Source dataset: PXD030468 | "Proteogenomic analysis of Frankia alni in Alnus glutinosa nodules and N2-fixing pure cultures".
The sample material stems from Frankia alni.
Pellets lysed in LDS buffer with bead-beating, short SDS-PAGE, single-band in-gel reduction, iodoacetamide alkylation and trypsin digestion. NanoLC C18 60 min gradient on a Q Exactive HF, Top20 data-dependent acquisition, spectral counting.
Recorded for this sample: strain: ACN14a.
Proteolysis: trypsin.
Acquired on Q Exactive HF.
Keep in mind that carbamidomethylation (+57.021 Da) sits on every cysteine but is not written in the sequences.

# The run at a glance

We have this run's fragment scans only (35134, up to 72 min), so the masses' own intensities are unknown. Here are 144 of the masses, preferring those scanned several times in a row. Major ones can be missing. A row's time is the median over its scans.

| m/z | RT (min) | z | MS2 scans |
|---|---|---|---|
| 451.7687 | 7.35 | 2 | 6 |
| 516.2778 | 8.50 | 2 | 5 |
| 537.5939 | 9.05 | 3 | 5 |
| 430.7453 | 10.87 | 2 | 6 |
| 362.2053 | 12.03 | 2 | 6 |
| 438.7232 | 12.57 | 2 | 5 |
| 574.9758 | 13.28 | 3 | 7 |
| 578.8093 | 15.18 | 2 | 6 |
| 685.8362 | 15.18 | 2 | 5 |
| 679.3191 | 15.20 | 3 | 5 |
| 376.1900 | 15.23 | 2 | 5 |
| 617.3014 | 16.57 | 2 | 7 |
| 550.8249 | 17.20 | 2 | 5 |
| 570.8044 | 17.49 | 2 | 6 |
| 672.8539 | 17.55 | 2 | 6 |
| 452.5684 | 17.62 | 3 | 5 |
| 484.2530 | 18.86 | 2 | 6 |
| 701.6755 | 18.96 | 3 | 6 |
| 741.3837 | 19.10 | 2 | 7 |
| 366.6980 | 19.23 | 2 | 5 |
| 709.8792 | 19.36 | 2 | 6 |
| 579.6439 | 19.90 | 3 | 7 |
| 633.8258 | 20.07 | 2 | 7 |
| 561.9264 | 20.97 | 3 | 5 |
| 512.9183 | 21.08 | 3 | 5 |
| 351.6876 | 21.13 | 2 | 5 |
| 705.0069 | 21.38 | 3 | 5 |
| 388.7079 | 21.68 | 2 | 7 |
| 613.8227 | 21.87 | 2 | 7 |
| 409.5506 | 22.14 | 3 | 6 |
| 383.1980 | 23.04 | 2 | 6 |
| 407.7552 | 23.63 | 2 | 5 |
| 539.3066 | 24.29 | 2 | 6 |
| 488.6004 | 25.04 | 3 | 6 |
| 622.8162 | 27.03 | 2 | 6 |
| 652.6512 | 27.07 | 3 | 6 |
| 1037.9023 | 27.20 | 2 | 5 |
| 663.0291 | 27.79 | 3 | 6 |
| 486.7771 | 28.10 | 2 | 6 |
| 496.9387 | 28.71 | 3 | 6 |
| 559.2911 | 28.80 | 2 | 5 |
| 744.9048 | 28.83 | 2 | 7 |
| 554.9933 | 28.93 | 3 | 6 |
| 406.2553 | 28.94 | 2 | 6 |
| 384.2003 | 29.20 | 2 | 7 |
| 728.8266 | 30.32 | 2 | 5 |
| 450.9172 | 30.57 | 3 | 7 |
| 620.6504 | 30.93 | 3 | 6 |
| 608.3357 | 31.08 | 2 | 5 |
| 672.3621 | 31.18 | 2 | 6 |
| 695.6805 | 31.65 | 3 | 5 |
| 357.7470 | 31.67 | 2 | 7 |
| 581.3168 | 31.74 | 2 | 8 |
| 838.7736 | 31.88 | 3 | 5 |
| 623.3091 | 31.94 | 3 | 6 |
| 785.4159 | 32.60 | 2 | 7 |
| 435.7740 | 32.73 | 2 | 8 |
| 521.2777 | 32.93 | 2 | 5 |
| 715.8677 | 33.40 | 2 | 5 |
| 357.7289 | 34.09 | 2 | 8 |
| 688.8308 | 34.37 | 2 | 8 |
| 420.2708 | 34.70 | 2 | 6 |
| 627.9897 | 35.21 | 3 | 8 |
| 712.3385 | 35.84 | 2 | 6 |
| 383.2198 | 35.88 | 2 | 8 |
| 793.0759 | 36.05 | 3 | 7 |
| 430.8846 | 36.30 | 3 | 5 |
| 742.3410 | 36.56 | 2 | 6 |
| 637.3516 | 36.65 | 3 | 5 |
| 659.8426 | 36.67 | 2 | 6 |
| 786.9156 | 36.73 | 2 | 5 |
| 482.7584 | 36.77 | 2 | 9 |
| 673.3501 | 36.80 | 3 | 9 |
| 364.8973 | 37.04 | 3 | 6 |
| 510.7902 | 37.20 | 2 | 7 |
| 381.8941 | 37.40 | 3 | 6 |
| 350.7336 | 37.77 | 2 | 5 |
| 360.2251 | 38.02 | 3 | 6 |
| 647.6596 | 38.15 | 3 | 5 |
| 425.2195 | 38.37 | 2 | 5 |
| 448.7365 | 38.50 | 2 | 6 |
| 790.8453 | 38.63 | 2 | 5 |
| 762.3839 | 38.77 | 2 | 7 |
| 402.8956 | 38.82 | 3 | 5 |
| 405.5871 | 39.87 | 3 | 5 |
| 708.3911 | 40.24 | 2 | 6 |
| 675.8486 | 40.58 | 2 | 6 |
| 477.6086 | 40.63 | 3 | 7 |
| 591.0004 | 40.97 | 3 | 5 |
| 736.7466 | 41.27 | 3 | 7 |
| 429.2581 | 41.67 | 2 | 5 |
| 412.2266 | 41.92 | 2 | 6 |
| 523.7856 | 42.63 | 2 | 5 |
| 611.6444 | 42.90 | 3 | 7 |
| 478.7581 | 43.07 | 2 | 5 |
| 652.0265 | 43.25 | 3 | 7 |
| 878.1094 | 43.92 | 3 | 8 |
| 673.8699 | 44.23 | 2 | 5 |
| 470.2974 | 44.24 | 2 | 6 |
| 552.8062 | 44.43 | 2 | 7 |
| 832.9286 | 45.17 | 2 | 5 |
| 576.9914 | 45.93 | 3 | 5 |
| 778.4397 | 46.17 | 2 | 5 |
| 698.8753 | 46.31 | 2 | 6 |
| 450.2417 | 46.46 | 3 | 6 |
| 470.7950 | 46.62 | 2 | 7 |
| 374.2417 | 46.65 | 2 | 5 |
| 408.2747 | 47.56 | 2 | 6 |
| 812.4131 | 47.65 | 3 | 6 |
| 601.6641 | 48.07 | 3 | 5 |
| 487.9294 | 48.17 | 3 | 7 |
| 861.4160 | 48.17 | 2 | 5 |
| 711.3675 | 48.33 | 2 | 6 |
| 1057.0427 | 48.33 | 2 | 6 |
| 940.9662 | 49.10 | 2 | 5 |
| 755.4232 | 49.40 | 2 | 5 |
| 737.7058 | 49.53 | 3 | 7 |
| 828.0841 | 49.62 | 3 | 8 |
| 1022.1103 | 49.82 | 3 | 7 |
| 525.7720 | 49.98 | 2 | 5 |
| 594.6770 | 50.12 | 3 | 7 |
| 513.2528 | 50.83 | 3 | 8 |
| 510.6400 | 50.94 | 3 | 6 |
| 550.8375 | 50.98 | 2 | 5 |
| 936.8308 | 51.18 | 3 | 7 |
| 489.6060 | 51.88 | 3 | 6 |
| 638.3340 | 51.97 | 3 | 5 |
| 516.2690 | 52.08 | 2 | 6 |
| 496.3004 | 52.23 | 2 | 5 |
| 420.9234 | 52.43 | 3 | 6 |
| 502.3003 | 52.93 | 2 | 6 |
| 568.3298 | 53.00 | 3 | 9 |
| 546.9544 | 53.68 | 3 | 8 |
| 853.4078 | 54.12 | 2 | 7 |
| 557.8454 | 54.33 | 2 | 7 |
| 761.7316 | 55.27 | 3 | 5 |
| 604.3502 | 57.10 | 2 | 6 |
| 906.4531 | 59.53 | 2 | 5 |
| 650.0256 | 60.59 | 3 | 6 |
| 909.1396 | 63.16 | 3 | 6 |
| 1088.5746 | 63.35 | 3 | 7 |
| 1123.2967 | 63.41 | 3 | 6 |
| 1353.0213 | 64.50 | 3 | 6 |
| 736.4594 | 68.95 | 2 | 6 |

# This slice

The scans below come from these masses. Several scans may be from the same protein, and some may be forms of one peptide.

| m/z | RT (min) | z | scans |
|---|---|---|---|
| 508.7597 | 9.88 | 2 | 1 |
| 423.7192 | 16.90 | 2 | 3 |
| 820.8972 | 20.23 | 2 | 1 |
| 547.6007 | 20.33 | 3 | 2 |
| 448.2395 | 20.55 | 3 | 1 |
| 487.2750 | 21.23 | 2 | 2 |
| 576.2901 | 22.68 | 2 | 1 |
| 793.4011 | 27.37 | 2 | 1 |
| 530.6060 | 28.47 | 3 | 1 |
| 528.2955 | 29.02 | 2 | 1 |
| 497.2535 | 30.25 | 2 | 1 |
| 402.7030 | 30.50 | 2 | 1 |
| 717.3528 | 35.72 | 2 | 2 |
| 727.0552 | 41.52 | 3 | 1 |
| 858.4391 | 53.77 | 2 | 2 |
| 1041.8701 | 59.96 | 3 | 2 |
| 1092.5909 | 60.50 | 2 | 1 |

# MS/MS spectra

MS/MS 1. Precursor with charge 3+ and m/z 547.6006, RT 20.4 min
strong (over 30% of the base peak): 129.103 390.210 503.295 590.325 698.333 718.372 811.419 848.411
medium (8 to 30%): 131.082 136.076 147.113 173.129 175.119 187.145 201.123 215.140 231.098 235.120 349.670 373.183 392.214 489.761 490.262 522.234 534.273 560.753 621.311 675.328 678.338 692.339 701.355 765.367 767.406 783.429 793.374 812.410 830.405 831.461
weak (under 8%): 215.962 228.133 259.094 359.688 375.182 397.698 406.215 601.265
Peak assignments: y1 +R 175.119; y3 +NT 390.210; y4 +L 503.295; y5 +S 590.325; y7 +EE 848.411; b5 522.234; b7 +VA 692.339; y3-NH3 373.183; y6-H2O 701.355; y7-H2O 830.405; b4-H2O 375.182; b11-H2O++ 560.753; a2 131.082; a3 228.133; internal SL-CO 173.129; internal SL 201.123; internal TE 231.098; internal PH 235.120; internal EE 259.094
Proposed peptide: GTPHEVATEESLNTR
Assignment confidence: 99%

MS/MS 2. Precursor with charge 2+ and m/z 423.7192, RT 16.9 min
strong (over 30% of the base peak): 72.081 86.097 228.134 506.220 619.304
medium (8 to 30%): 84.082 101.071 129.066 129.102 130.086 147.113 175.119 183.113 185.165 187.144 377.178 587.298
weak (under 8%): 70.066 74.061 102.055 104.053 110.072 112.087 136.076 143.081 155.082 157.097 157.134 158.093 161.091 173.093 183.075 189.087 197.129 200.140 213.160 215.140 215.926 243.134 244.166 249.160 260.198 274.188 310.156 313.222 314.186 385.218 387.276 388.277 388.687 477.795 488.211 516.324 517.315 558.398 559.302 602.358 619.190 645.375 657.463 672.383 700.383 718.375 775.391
Peak assignments: no assignments
Proposed peptide: no reliable match

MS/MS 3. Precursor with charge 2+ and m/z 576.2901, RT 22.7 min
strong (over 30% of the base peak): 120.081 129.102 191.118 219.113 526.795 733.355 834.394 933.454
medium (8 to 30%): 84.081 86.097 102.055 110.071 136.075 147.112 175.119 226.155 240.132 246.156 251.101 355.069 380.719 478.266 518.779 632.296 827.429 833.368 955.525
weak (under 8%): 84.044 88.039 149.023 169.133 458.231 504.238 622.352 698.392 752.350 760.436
Peak assignments: y1 +R 175.119; y2 +A 246.156; y4 +EE 504.238; y5 +Q 632.296; y6 +T 733.355; y7 +T 834.394; y8 +V 933.454; b2 +AF 219.113; y8-H2O++ 458.231; a2 191.118; imm. E-H2O 84.044; imm. E 102.055; imm. F 120.081
Proposed peptide: AFVTTQEEAR
Assignment confidence: 99%

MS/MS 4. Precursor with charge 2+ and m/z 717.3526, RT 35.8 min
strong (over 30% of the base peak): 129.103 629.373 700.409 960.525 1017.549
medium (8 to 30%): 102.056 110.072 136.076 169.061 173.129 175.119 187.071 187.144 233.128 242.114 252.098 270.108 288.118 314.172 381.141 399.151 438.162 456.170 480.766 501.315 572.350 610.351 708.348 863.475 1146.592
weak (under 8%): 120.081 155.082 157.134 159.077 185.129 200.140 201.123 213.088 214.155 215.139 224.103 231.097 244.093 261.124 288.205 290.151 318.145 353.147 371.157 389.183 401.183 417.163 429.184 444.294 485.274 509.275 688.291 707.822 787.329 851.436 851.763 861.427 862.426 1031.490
Peak assignments: y1 +R 175.119; y2 +L 288.205; y4 +GV 444.294; y5 +G 501.315; y6 +A 572.350; y7 +G 629.373; y8 +A 700.409; y9 +Y 863.475; y10 +P 960.525; y10++ 480.766; y11 +G 1017.549; y11++ 509.275; y12 +E 1146.592; b2 +EG 187.071; b3 +T 288.118; b4 +E 417.163; b2-H2O 169.061; b3-H2O 270.108; b4-H2O 399.151; b5-H2O 456.170; b8-H2O 787.329; a1 102.056; a2 159.077; p-H2O++ 708.348; internal GP 155.082; internal TE-H2O 213.088; internal TE 231.097; internal PY-CO 233.128; internal PY 261.124; internal GPY 318.145; internal GPYA 389.183; imm. Y 136.076
Proposed peptide: EGTEGPYAGAGGVLR
Assignment confidence: 99%

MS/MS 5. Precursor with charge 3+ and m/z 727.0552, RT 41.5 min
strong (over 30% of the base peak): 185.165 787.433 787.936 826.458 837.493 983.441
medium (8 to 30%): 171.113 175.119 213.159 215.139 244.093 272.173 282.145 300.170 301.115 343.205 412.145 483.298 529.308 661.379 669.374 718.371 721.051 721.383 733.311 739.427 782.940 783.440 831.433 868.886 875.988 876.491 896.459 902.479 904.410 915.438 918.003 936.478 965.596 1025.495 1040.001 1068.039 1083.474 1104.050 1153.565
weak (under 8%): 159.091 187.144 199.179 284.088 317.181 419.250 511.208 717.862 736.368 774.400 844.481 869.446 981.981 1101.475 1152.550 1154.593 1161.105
Peak assignments: y1 +R 175.119; y8 837.493; y8++ 419.250; y9 +K 965.596; y9++ 483.298; y13++ 661.379; y15++ +GV 739.427; y16++ +S 782.940; y17++ +S 826.458; y18++ +V 875.988; b3 +QGD 301.115; b12 1101.475; b3-NH3 284.088; b4-NH3 412.145; b5-NH3 511.208; b12-H2O 1083.474; p-H2O+++ 721.051; p-NH3+++ 721.383; internal GAD 244.093; y18++ iso1 876.491
Proposed peptide: QGDQVSSGVGADIKPGNALPLR
Assignment confidence: 90%

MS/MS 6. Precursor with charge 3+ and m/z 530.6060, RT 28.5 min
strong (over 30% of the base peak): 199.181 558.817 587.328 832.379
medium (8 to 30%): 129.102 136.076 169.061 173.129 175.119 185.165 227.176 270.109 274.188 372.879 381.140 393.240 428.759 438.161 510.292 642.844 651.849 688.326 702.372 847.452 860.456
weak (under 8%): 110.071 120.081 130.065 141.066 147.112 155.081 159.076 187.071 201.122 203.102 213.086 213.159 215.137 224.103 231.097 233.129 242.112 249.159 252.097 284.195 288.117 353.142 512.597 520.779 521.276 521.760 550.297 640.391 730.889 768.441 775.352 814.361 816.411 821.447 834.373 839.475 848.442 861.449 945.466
Against scan 4, this peptide measures about 156.11 Da heavier. The peaks in common include that scan's b2, b3 and y1. Shifted by that mass, divided by the ion's charge: scan 4's y10++ to 558.817 (y11++ here), y11++ to 587.328 (y12++ here).
Peak assignments: y1 +R 175.119; y8++ 393.240; y9++ +A 428.759; y10++ +Y 510.292; y11++ +P 558.817; y12++ +G 587.328; y13++ +E 651.849; y14++ +T 702.372; y15++ +G 730.889; b2 +EG 187.071; b3 +T 288.117; y6-NH3 640.391; y8-NH3 768.441; y13-H2O++ 642.844; b2-H2O 169.061; b3-H2O 270.109; a2 159.076; internal GP 155.081; internal VL-CO 185.165; internal TE-CO 203.102; internal TE-H2O 213.086; internal VL 213.159; internal TE 231.097; imm. Y 136.076
Proposed peptide: EGTEGPYAGAGGVLRR
Assignment confidence: 99%

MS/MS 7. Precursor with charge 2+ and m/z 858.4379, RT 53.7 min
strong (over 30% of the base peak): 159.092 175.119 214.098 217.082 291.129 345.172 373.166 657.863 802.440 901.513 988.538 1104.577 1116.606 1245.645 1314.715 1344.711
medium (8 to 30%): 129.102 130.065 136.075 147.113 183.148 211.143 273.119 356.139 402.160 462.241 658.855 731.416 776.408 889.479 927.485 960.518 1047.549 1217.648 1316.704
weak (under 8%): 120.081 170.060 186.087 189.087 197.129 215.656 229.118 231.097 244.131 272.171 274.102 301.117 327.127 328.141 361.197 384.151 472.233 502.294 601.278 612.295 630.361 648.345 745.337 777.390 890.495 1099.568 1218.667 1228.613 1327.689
Peak assignments: y1 +R 175.119; y2 +W 361.197; y3 +T 462.241; y5 +SV 648.345; y6 +Q 776.408; y7 +I 889.479; y8 +A 960.518; y9 +S 1047.549; y10 +G 1104.577; y11 +L 1217.648; y12 +P 1314.715; y12++ 657.863; b2 +TD 217.082; b3 +G 274.102; b4 +Q 402.160; b6 +PL 612.295; b4-H2O 384.151; a2 189.087; imm. W 159.092
Proposed peptide: TDGQPLGSAIQSVTWR
Assignment confidence: 99%

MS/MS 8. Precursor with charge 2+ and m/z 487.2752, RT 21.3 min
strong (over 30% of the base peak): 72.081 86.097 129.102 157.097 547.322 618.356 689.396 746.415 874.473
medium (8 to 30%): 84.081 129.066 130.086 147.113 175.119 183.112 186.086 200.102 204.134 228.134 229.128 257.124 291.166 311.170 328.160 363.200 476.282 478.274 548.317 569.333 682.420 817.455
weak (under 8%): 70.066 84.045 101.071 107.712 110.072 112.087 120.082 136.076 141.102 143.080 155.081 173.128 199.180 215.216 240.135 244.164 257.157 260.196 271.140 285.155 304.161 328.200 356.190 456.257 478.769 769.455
Peak assignments: y1 +R 175.119; y3 +ST 363.200; y4 +L 476.282; y5 +A 547.322; y6 +A 618.356; y7 +A 689.396; y8 +G 746.415; y9 +A 817.455; y10 +G 874.473; b2 +VG 157.097; b3 +A 228.134; b4 +G 285.155; b5 +A 356.190; a2 129.102; a5 328.200; p-H2O++ 478.274; internal GA-CO 101.071; internal GA 129.066; internal AA 143.080; internal GAG 186.086; internal AGA 200.102; internal GAGA 257.124; internal AGAA 271.140; imm. V 72.081; imm. L/I 86.097; imm. R-NH3 112.087
Proposed peptide: VGAGAAALSTR
Assignment confidence: 99%

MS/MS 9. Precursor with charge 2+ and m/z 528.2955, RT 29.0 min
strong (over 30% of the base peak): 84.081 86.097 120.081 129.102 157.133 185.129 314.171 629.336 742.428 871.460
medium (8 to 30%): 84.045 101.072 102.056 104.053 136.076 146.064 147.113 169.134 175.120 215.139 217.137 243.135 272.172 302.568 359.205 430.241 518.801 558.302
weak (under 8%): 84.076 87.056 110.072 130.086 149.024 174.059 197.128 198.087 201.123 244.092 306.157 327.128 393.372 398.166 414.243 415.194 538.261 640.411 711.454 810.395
Peak assignments: y1 +R 175.120; y2 +P 272.172; y3 +S 359.205; y4 +A 430.241; y5 +Q 558.302; y6 +A 629.336; y7 +I 742.428; y8 +E 871.460; b2 +AL 185.129; b3 +E 314.171; a2 157.133; internal LE-CO 215.139; internal LE 243.135; imm. E-H2O 84.045; imm. L/I 86.097; imm. Q 101.072; imm. E 102.056
Proposed peptide: ALEIAQASPR
Assignment confidence: 99%

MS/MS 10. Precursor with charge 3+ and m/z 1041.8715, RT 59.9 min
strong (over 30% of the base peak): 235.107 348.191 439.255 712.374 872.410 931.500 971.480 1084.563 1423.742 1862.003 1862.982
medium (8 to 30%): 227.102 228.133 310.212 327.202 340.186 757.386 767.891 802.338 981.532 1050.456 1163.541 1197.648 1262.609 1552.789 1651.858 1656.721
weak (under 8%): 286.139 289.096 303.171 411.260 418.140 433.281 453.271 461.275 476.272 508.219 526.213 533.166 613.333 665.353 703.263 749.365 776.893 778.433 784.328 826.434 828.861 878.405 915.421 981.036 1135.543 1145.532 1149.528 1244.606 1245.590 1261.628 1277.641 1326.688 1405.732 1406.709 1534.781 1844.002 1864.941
Peak assignments: no assignments
Proposed peptide: not identified

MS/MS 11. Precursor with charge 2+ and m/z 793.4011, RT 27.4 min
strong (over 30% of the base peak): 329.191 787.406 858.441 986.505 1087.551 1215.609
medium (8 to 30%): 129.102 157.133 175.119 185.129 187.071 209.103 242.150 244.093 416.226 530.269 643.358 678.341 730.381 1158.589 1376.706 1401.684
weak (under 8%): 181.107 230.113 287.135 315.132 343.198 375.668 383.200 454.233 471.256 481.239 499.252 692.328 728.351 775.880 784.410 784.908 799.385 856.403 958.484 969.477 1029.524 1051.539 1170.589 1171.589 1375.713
Peak assignments: y1 +R 175.119; y3 +PG 329.191; y4 +S 416.226; y5 +N 530.269; y6 +L 643.358; y7 +S 730.381; y8 +G 787.406; y9 +A 858.441; y10 +Q 986.505; y11 +T 1087.551; y12 +A 1158.589; y13 +G 1215.609; y15 +GE 1401.684; b2 +AL 185.129; b3 +G 242.150; b6 +EGA 499.252; b8 +TQ 728.351; b9 +A 799.385; b10 +G 856.403; b13 +SLN 1170.589; y10-NH3 969.477; y15-H2O++ 692.328; b6-H2O 481.239; a2 157.133; a6 471.256; internal GE 187.071; internal TQ 230.113; internal GEG 244.093; internal GEGA 315.132; b13 iso1 1171.589
Proposed peptide: ALGEGATQAGSLNSPGR
Assignment confidence: 99%

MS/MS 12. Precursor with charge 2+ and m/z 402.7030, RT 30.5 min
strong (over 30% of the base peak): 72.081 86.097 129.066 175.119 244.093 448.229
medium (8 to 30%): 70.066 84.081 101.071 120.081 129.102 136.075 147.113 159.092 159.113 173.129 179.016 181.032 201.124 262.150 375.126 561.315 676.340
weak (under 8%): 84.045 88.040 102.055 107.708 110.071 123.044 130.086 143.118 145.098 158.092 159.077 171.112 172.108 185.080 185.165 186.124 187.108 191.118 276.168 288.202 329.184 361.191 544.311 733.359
Peak assignments: y1 +R 175.119; y2 +S 262.150; y3 +W 448.229; y4 +L 561.315; y5 +D 676.340; y6 +G 733.359; b2 +AG 129.066; b3 +D 244.093; y1-NH3 158.092; a2 101.071; imm. L/I 86.097; imm. D 88.040; imm. W 159.092
Proposed peptide: AGDLWSR
Assignment confidence: 99%

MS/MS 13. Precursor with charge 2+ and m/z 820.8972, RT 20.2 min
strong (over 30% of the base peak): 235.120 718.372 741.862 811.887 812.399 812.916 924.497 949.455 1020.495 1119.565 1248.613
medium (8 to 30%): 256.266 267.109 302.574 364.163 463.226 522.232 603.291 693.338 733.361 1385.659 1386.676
Peak assignments: y8 949.455; y9 +A 1020.495; y10 +V 1119.565; y11 +E 1248.613; y12 +H 1385.659; y12++ 693.338; y13++ +P 741.862; b5 522.232; y13-NH3++ 733.361; b6-H2O 603.291; p-H2O++ 811.887; internal PH 235.120; internal HE 267.109; internal PHE 364.163; internal PHEV 463.226
Proposed peptide: GTPHEVATEESLNTR
Assignment confidence: 90%

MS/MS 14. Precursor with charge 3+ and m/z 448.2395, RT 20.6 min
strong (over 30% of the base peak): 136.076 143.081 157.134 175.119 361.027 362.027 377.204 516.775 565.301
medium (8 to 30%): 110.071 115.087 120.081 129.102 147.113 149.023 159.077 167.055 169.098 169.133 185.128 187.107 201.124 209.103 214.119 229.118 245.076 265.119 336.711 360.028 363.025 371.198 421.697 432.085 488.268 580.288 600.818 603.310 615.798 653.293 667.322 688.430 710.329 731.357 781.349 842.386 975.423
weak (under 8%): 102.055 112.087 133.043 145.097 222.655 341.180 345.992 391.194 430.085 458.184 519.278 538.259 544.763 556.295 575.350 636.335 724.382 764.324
Peak assignments: y1 +R 175.119; y3++ +LR 222.655; y5++ +VE 336.711; y8++ +TSD 488.268; y9++ +G 516.775; y10++ +P 565.301; y10+++ 377.204; y11++ +A 600.818; y12++ +A 636.335; b2 +AA 143.081; b3 +A 214.119; y10-H2O++ 556.295; b7-H2O 538.259; b8-H2O 653.293; a2 115.087; internal PGTSD 458.184; imm. E 102.055; imm. R-NH3 112.087
Proposed peptide: AAAPGTSDVELRR
Assignment confidence: 99%

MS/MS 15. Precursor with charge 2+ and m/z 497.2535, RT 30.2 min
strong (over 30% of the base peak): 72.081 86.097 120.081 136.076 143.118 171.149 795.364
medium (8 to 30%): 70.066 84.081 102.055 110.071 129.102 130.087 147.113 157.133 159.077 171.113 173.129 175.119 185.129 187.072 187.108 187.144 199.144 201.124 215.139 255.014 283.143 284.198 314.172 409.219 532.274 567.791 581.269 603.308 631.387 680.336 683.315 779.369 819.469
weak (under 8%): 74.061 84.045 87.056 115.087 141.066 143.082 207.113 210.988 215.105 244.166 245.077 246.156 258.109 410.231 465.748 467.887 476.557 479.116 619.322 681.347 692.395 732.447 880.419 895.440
Peak assignments: y1 +R 175.119; y2 +A 246.156; y3 +Y 409.219; y5 +GD 581.269; y6 +V 680.336; y7 +D 795.364; b2 +VV 199.144; b3 +D 314.172; a2 171.149; imm. V 72.081; imm. Y 136.076
Proposed peptide: VVDVGDYAR
Assignment confidence: 98%

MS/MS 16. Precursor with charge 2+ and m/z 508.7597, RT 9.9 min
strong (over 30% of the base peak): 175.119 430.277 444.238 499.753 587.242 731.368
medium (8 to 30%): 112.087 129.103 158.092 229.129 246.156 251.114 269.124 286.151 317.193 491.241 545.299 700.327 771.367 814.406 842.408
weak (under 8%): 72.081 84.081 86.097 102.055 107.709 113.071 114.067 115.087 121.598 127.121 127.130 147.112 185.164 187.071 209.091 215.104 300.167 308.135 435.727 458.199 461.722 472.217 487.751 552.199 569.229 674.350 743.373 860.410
Peak assignments: y1 +R 175.119; y2 +A 246.156; y3 +A 317.193; y4 +L 430.277; y5 +D 545.299; y6 +E 674.350; y7 +G 731.368; y8++ +R 444.238; b2 +ER 286.151; b4 +GE 472.217; b5 +D 587.242; b6 +L 700.327; b7 +A 771.367; b8 +A 842.408; y1-NH3 158.092; y2-NH3 229.129; y3-NH3 300.167; y8-NH3++ 435.727; b2-NH3 269.124; b5-H2O 569.229; a1 102.055; a7 743.373; a8 814.406; p-H2O++ 499.753; internal GE 187.071; internal RGED 458.199; imm. L/I 86.097; imm. R-NH3 112.087
Proposed peptide: ERGEDLAAR
Assignment confidence: 99%

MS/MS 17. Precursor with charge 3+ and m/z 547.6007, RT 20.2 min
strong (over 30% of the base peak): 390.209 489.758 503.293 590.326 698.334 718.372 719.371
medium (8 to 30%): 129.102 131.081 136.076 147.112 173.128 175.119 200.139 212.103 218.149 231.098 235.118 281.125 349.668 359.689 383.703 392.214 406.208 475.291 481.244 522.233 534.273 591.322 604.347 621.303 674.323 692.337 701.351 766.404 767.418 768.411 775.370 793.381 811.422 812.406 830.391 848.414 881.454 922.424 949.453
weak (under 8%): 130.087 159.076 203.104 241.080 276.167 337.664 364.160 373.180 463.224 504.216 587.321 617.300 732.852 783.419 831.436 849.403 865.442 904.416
The same precursor as scan 1 and at about the same time. Recurring here: scan 1's b5, b7, y1, y3, y4, y5 and y7.
Peak assignments: y1 +R 175.119; y2 +T 276.167; y3 +N 390.209; y4 +L 503.293; y5 +S 590.326; y6 +E 719.371; y7 +E 848.414; y8 +T 949.453; b2 +GT 159.076; b5 +PHE 522.233; b6 +V 621.303; b7 +A 692.337; b8 +T 793.381; b9 +E 922.424; y3-NH3 373.180; y6-H2O 701.351; y7-H2O 830.391; y13-H2O++ 732.852; b5-H2O 504.216; b7-H2O 674.323; b7-H2O++ 337.664; b8-H2O 775.370; b9-H2O 904.416; b12-H2O++ 617.300; a2 131.081; internal TE-CO 203.104; internal TE 231.098; internal PH 235.118; internal PHE 364.160
Proposed peptide: GTPHEVATEESLNTR
Assignment confidence: 99%

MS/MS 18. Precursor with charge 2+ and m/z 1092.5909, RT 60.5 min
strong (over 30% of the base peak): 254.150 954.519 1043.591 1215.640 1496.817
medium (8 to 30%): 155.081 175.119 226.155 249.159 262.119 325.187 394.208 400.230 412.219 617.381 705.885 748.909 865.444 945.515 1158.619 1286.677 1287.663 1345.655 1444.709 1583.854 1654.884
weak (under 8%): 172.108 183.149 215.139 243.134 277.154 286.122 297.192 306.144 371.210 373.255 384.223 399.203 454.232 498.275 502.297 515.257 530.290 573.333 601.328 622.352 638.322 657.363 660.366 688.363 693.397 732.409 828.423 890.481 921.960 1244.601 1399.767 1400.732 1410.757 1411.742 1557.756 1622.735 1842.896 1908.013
Peak assignments: y1 +R 175.119; y3 +VV 373.255; y5 +MI 617.381; y6 +D 732.409; y9 +PTI 1043.591; y10 +D 1158.619; y11 +G 1215.640; y12 +A 1286.677; y13 +L 1399.767; y14 +P 1496.817; y14++ 748.909; y15 +S 1583.854; y16 +A 1654.884; y19 +PGV 1908.013; y19++ 954.519; b2 +LY 277.154; b5 +PGV 530.290; b6 +A 601.328; b7 +S 688.363; y19-H2O++ 945.515; a2 249.159; internal PG 155.081; internal TI 215.139; internal PGV 254.150; internal PGVA 325.187; internal PGVAS 412.219; internal PLAGD 454.232
Proposed peptide: LYPGVASPLAGDPTIDMIVVR
Assignment confidence: 99%
Probably mixed in: EIVPGMIVTGMEVAEIDGAPR (2+), giving b2 243.134; y4 400.230; y5 515.257; y8 828.423; y12 1244.601; y14 1444.709

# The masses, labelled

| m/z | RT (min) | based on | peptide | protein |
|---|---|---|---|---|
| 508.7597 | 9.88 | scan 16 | ERGEDLAAR | leuB |
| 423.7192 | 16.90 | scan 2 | unlabelled | - |
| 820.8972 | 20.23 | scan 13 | GTPHEVATEESLNTR | leuB |
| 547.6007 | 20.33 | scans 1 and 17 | GTPHEVATEESLNTR | leuB |
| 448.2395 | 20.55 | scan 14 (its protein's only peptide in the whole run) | AAAPGTSDVELRR | ABC transporter ATP-binding protein (Q0RH47) (rests on one peptide) |
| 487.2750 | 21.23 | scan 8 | VGAGAAALSTR | leuB |
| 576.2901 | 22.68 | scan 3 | AFVTTQEEAR | alaS |
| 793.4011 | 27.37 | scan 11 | ALGEGATQAGSLNSPGR | alaS |
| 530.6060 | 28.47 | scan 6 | EGTEGPYAGAGGVLRR | leuB |
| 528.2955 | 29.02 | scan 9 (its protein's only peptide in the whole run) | ALEIAQASPR | citE (rests on one peptide) |
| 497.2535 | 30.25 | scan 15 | VVDVGDYAR | alaS |
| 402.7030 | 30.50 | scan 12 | AGDLWSR | leuB |
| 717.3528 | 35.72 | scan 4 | EGTEGPYAGAGGVLR | leuB |
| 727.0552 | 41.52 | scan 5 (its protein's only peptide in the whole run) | QGDQVSSGVGADIKPGNALPLR | rplB (rests on one peptide) |
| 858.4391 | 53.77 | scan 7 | TDGQPLGSAIQSVTWR | Uncharacterized protein (Q0RFV9) |
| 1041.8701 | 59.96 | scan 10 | unlabelled | - |
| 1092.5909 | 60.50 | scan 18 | LYPGVASPLAGDPTIDMIVVR | leuB |

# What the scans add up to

- Scans 1, 4, 6, 8, 12, 13, 16, 17 and 18: 7 peptides of Beta-Isopropylmalate dehydrogenase (leuB, Q0RDJ4). These scans cover residues 97-148, 182-188 and 316-335 of its 338 residues.
- Scans 3, 11 and 15: 3 peptides of Alanine--tRNA ligase (alaS, Q0RF65). These scans cover residues 579-595, 630-639 and 657-665 of its 881 residues.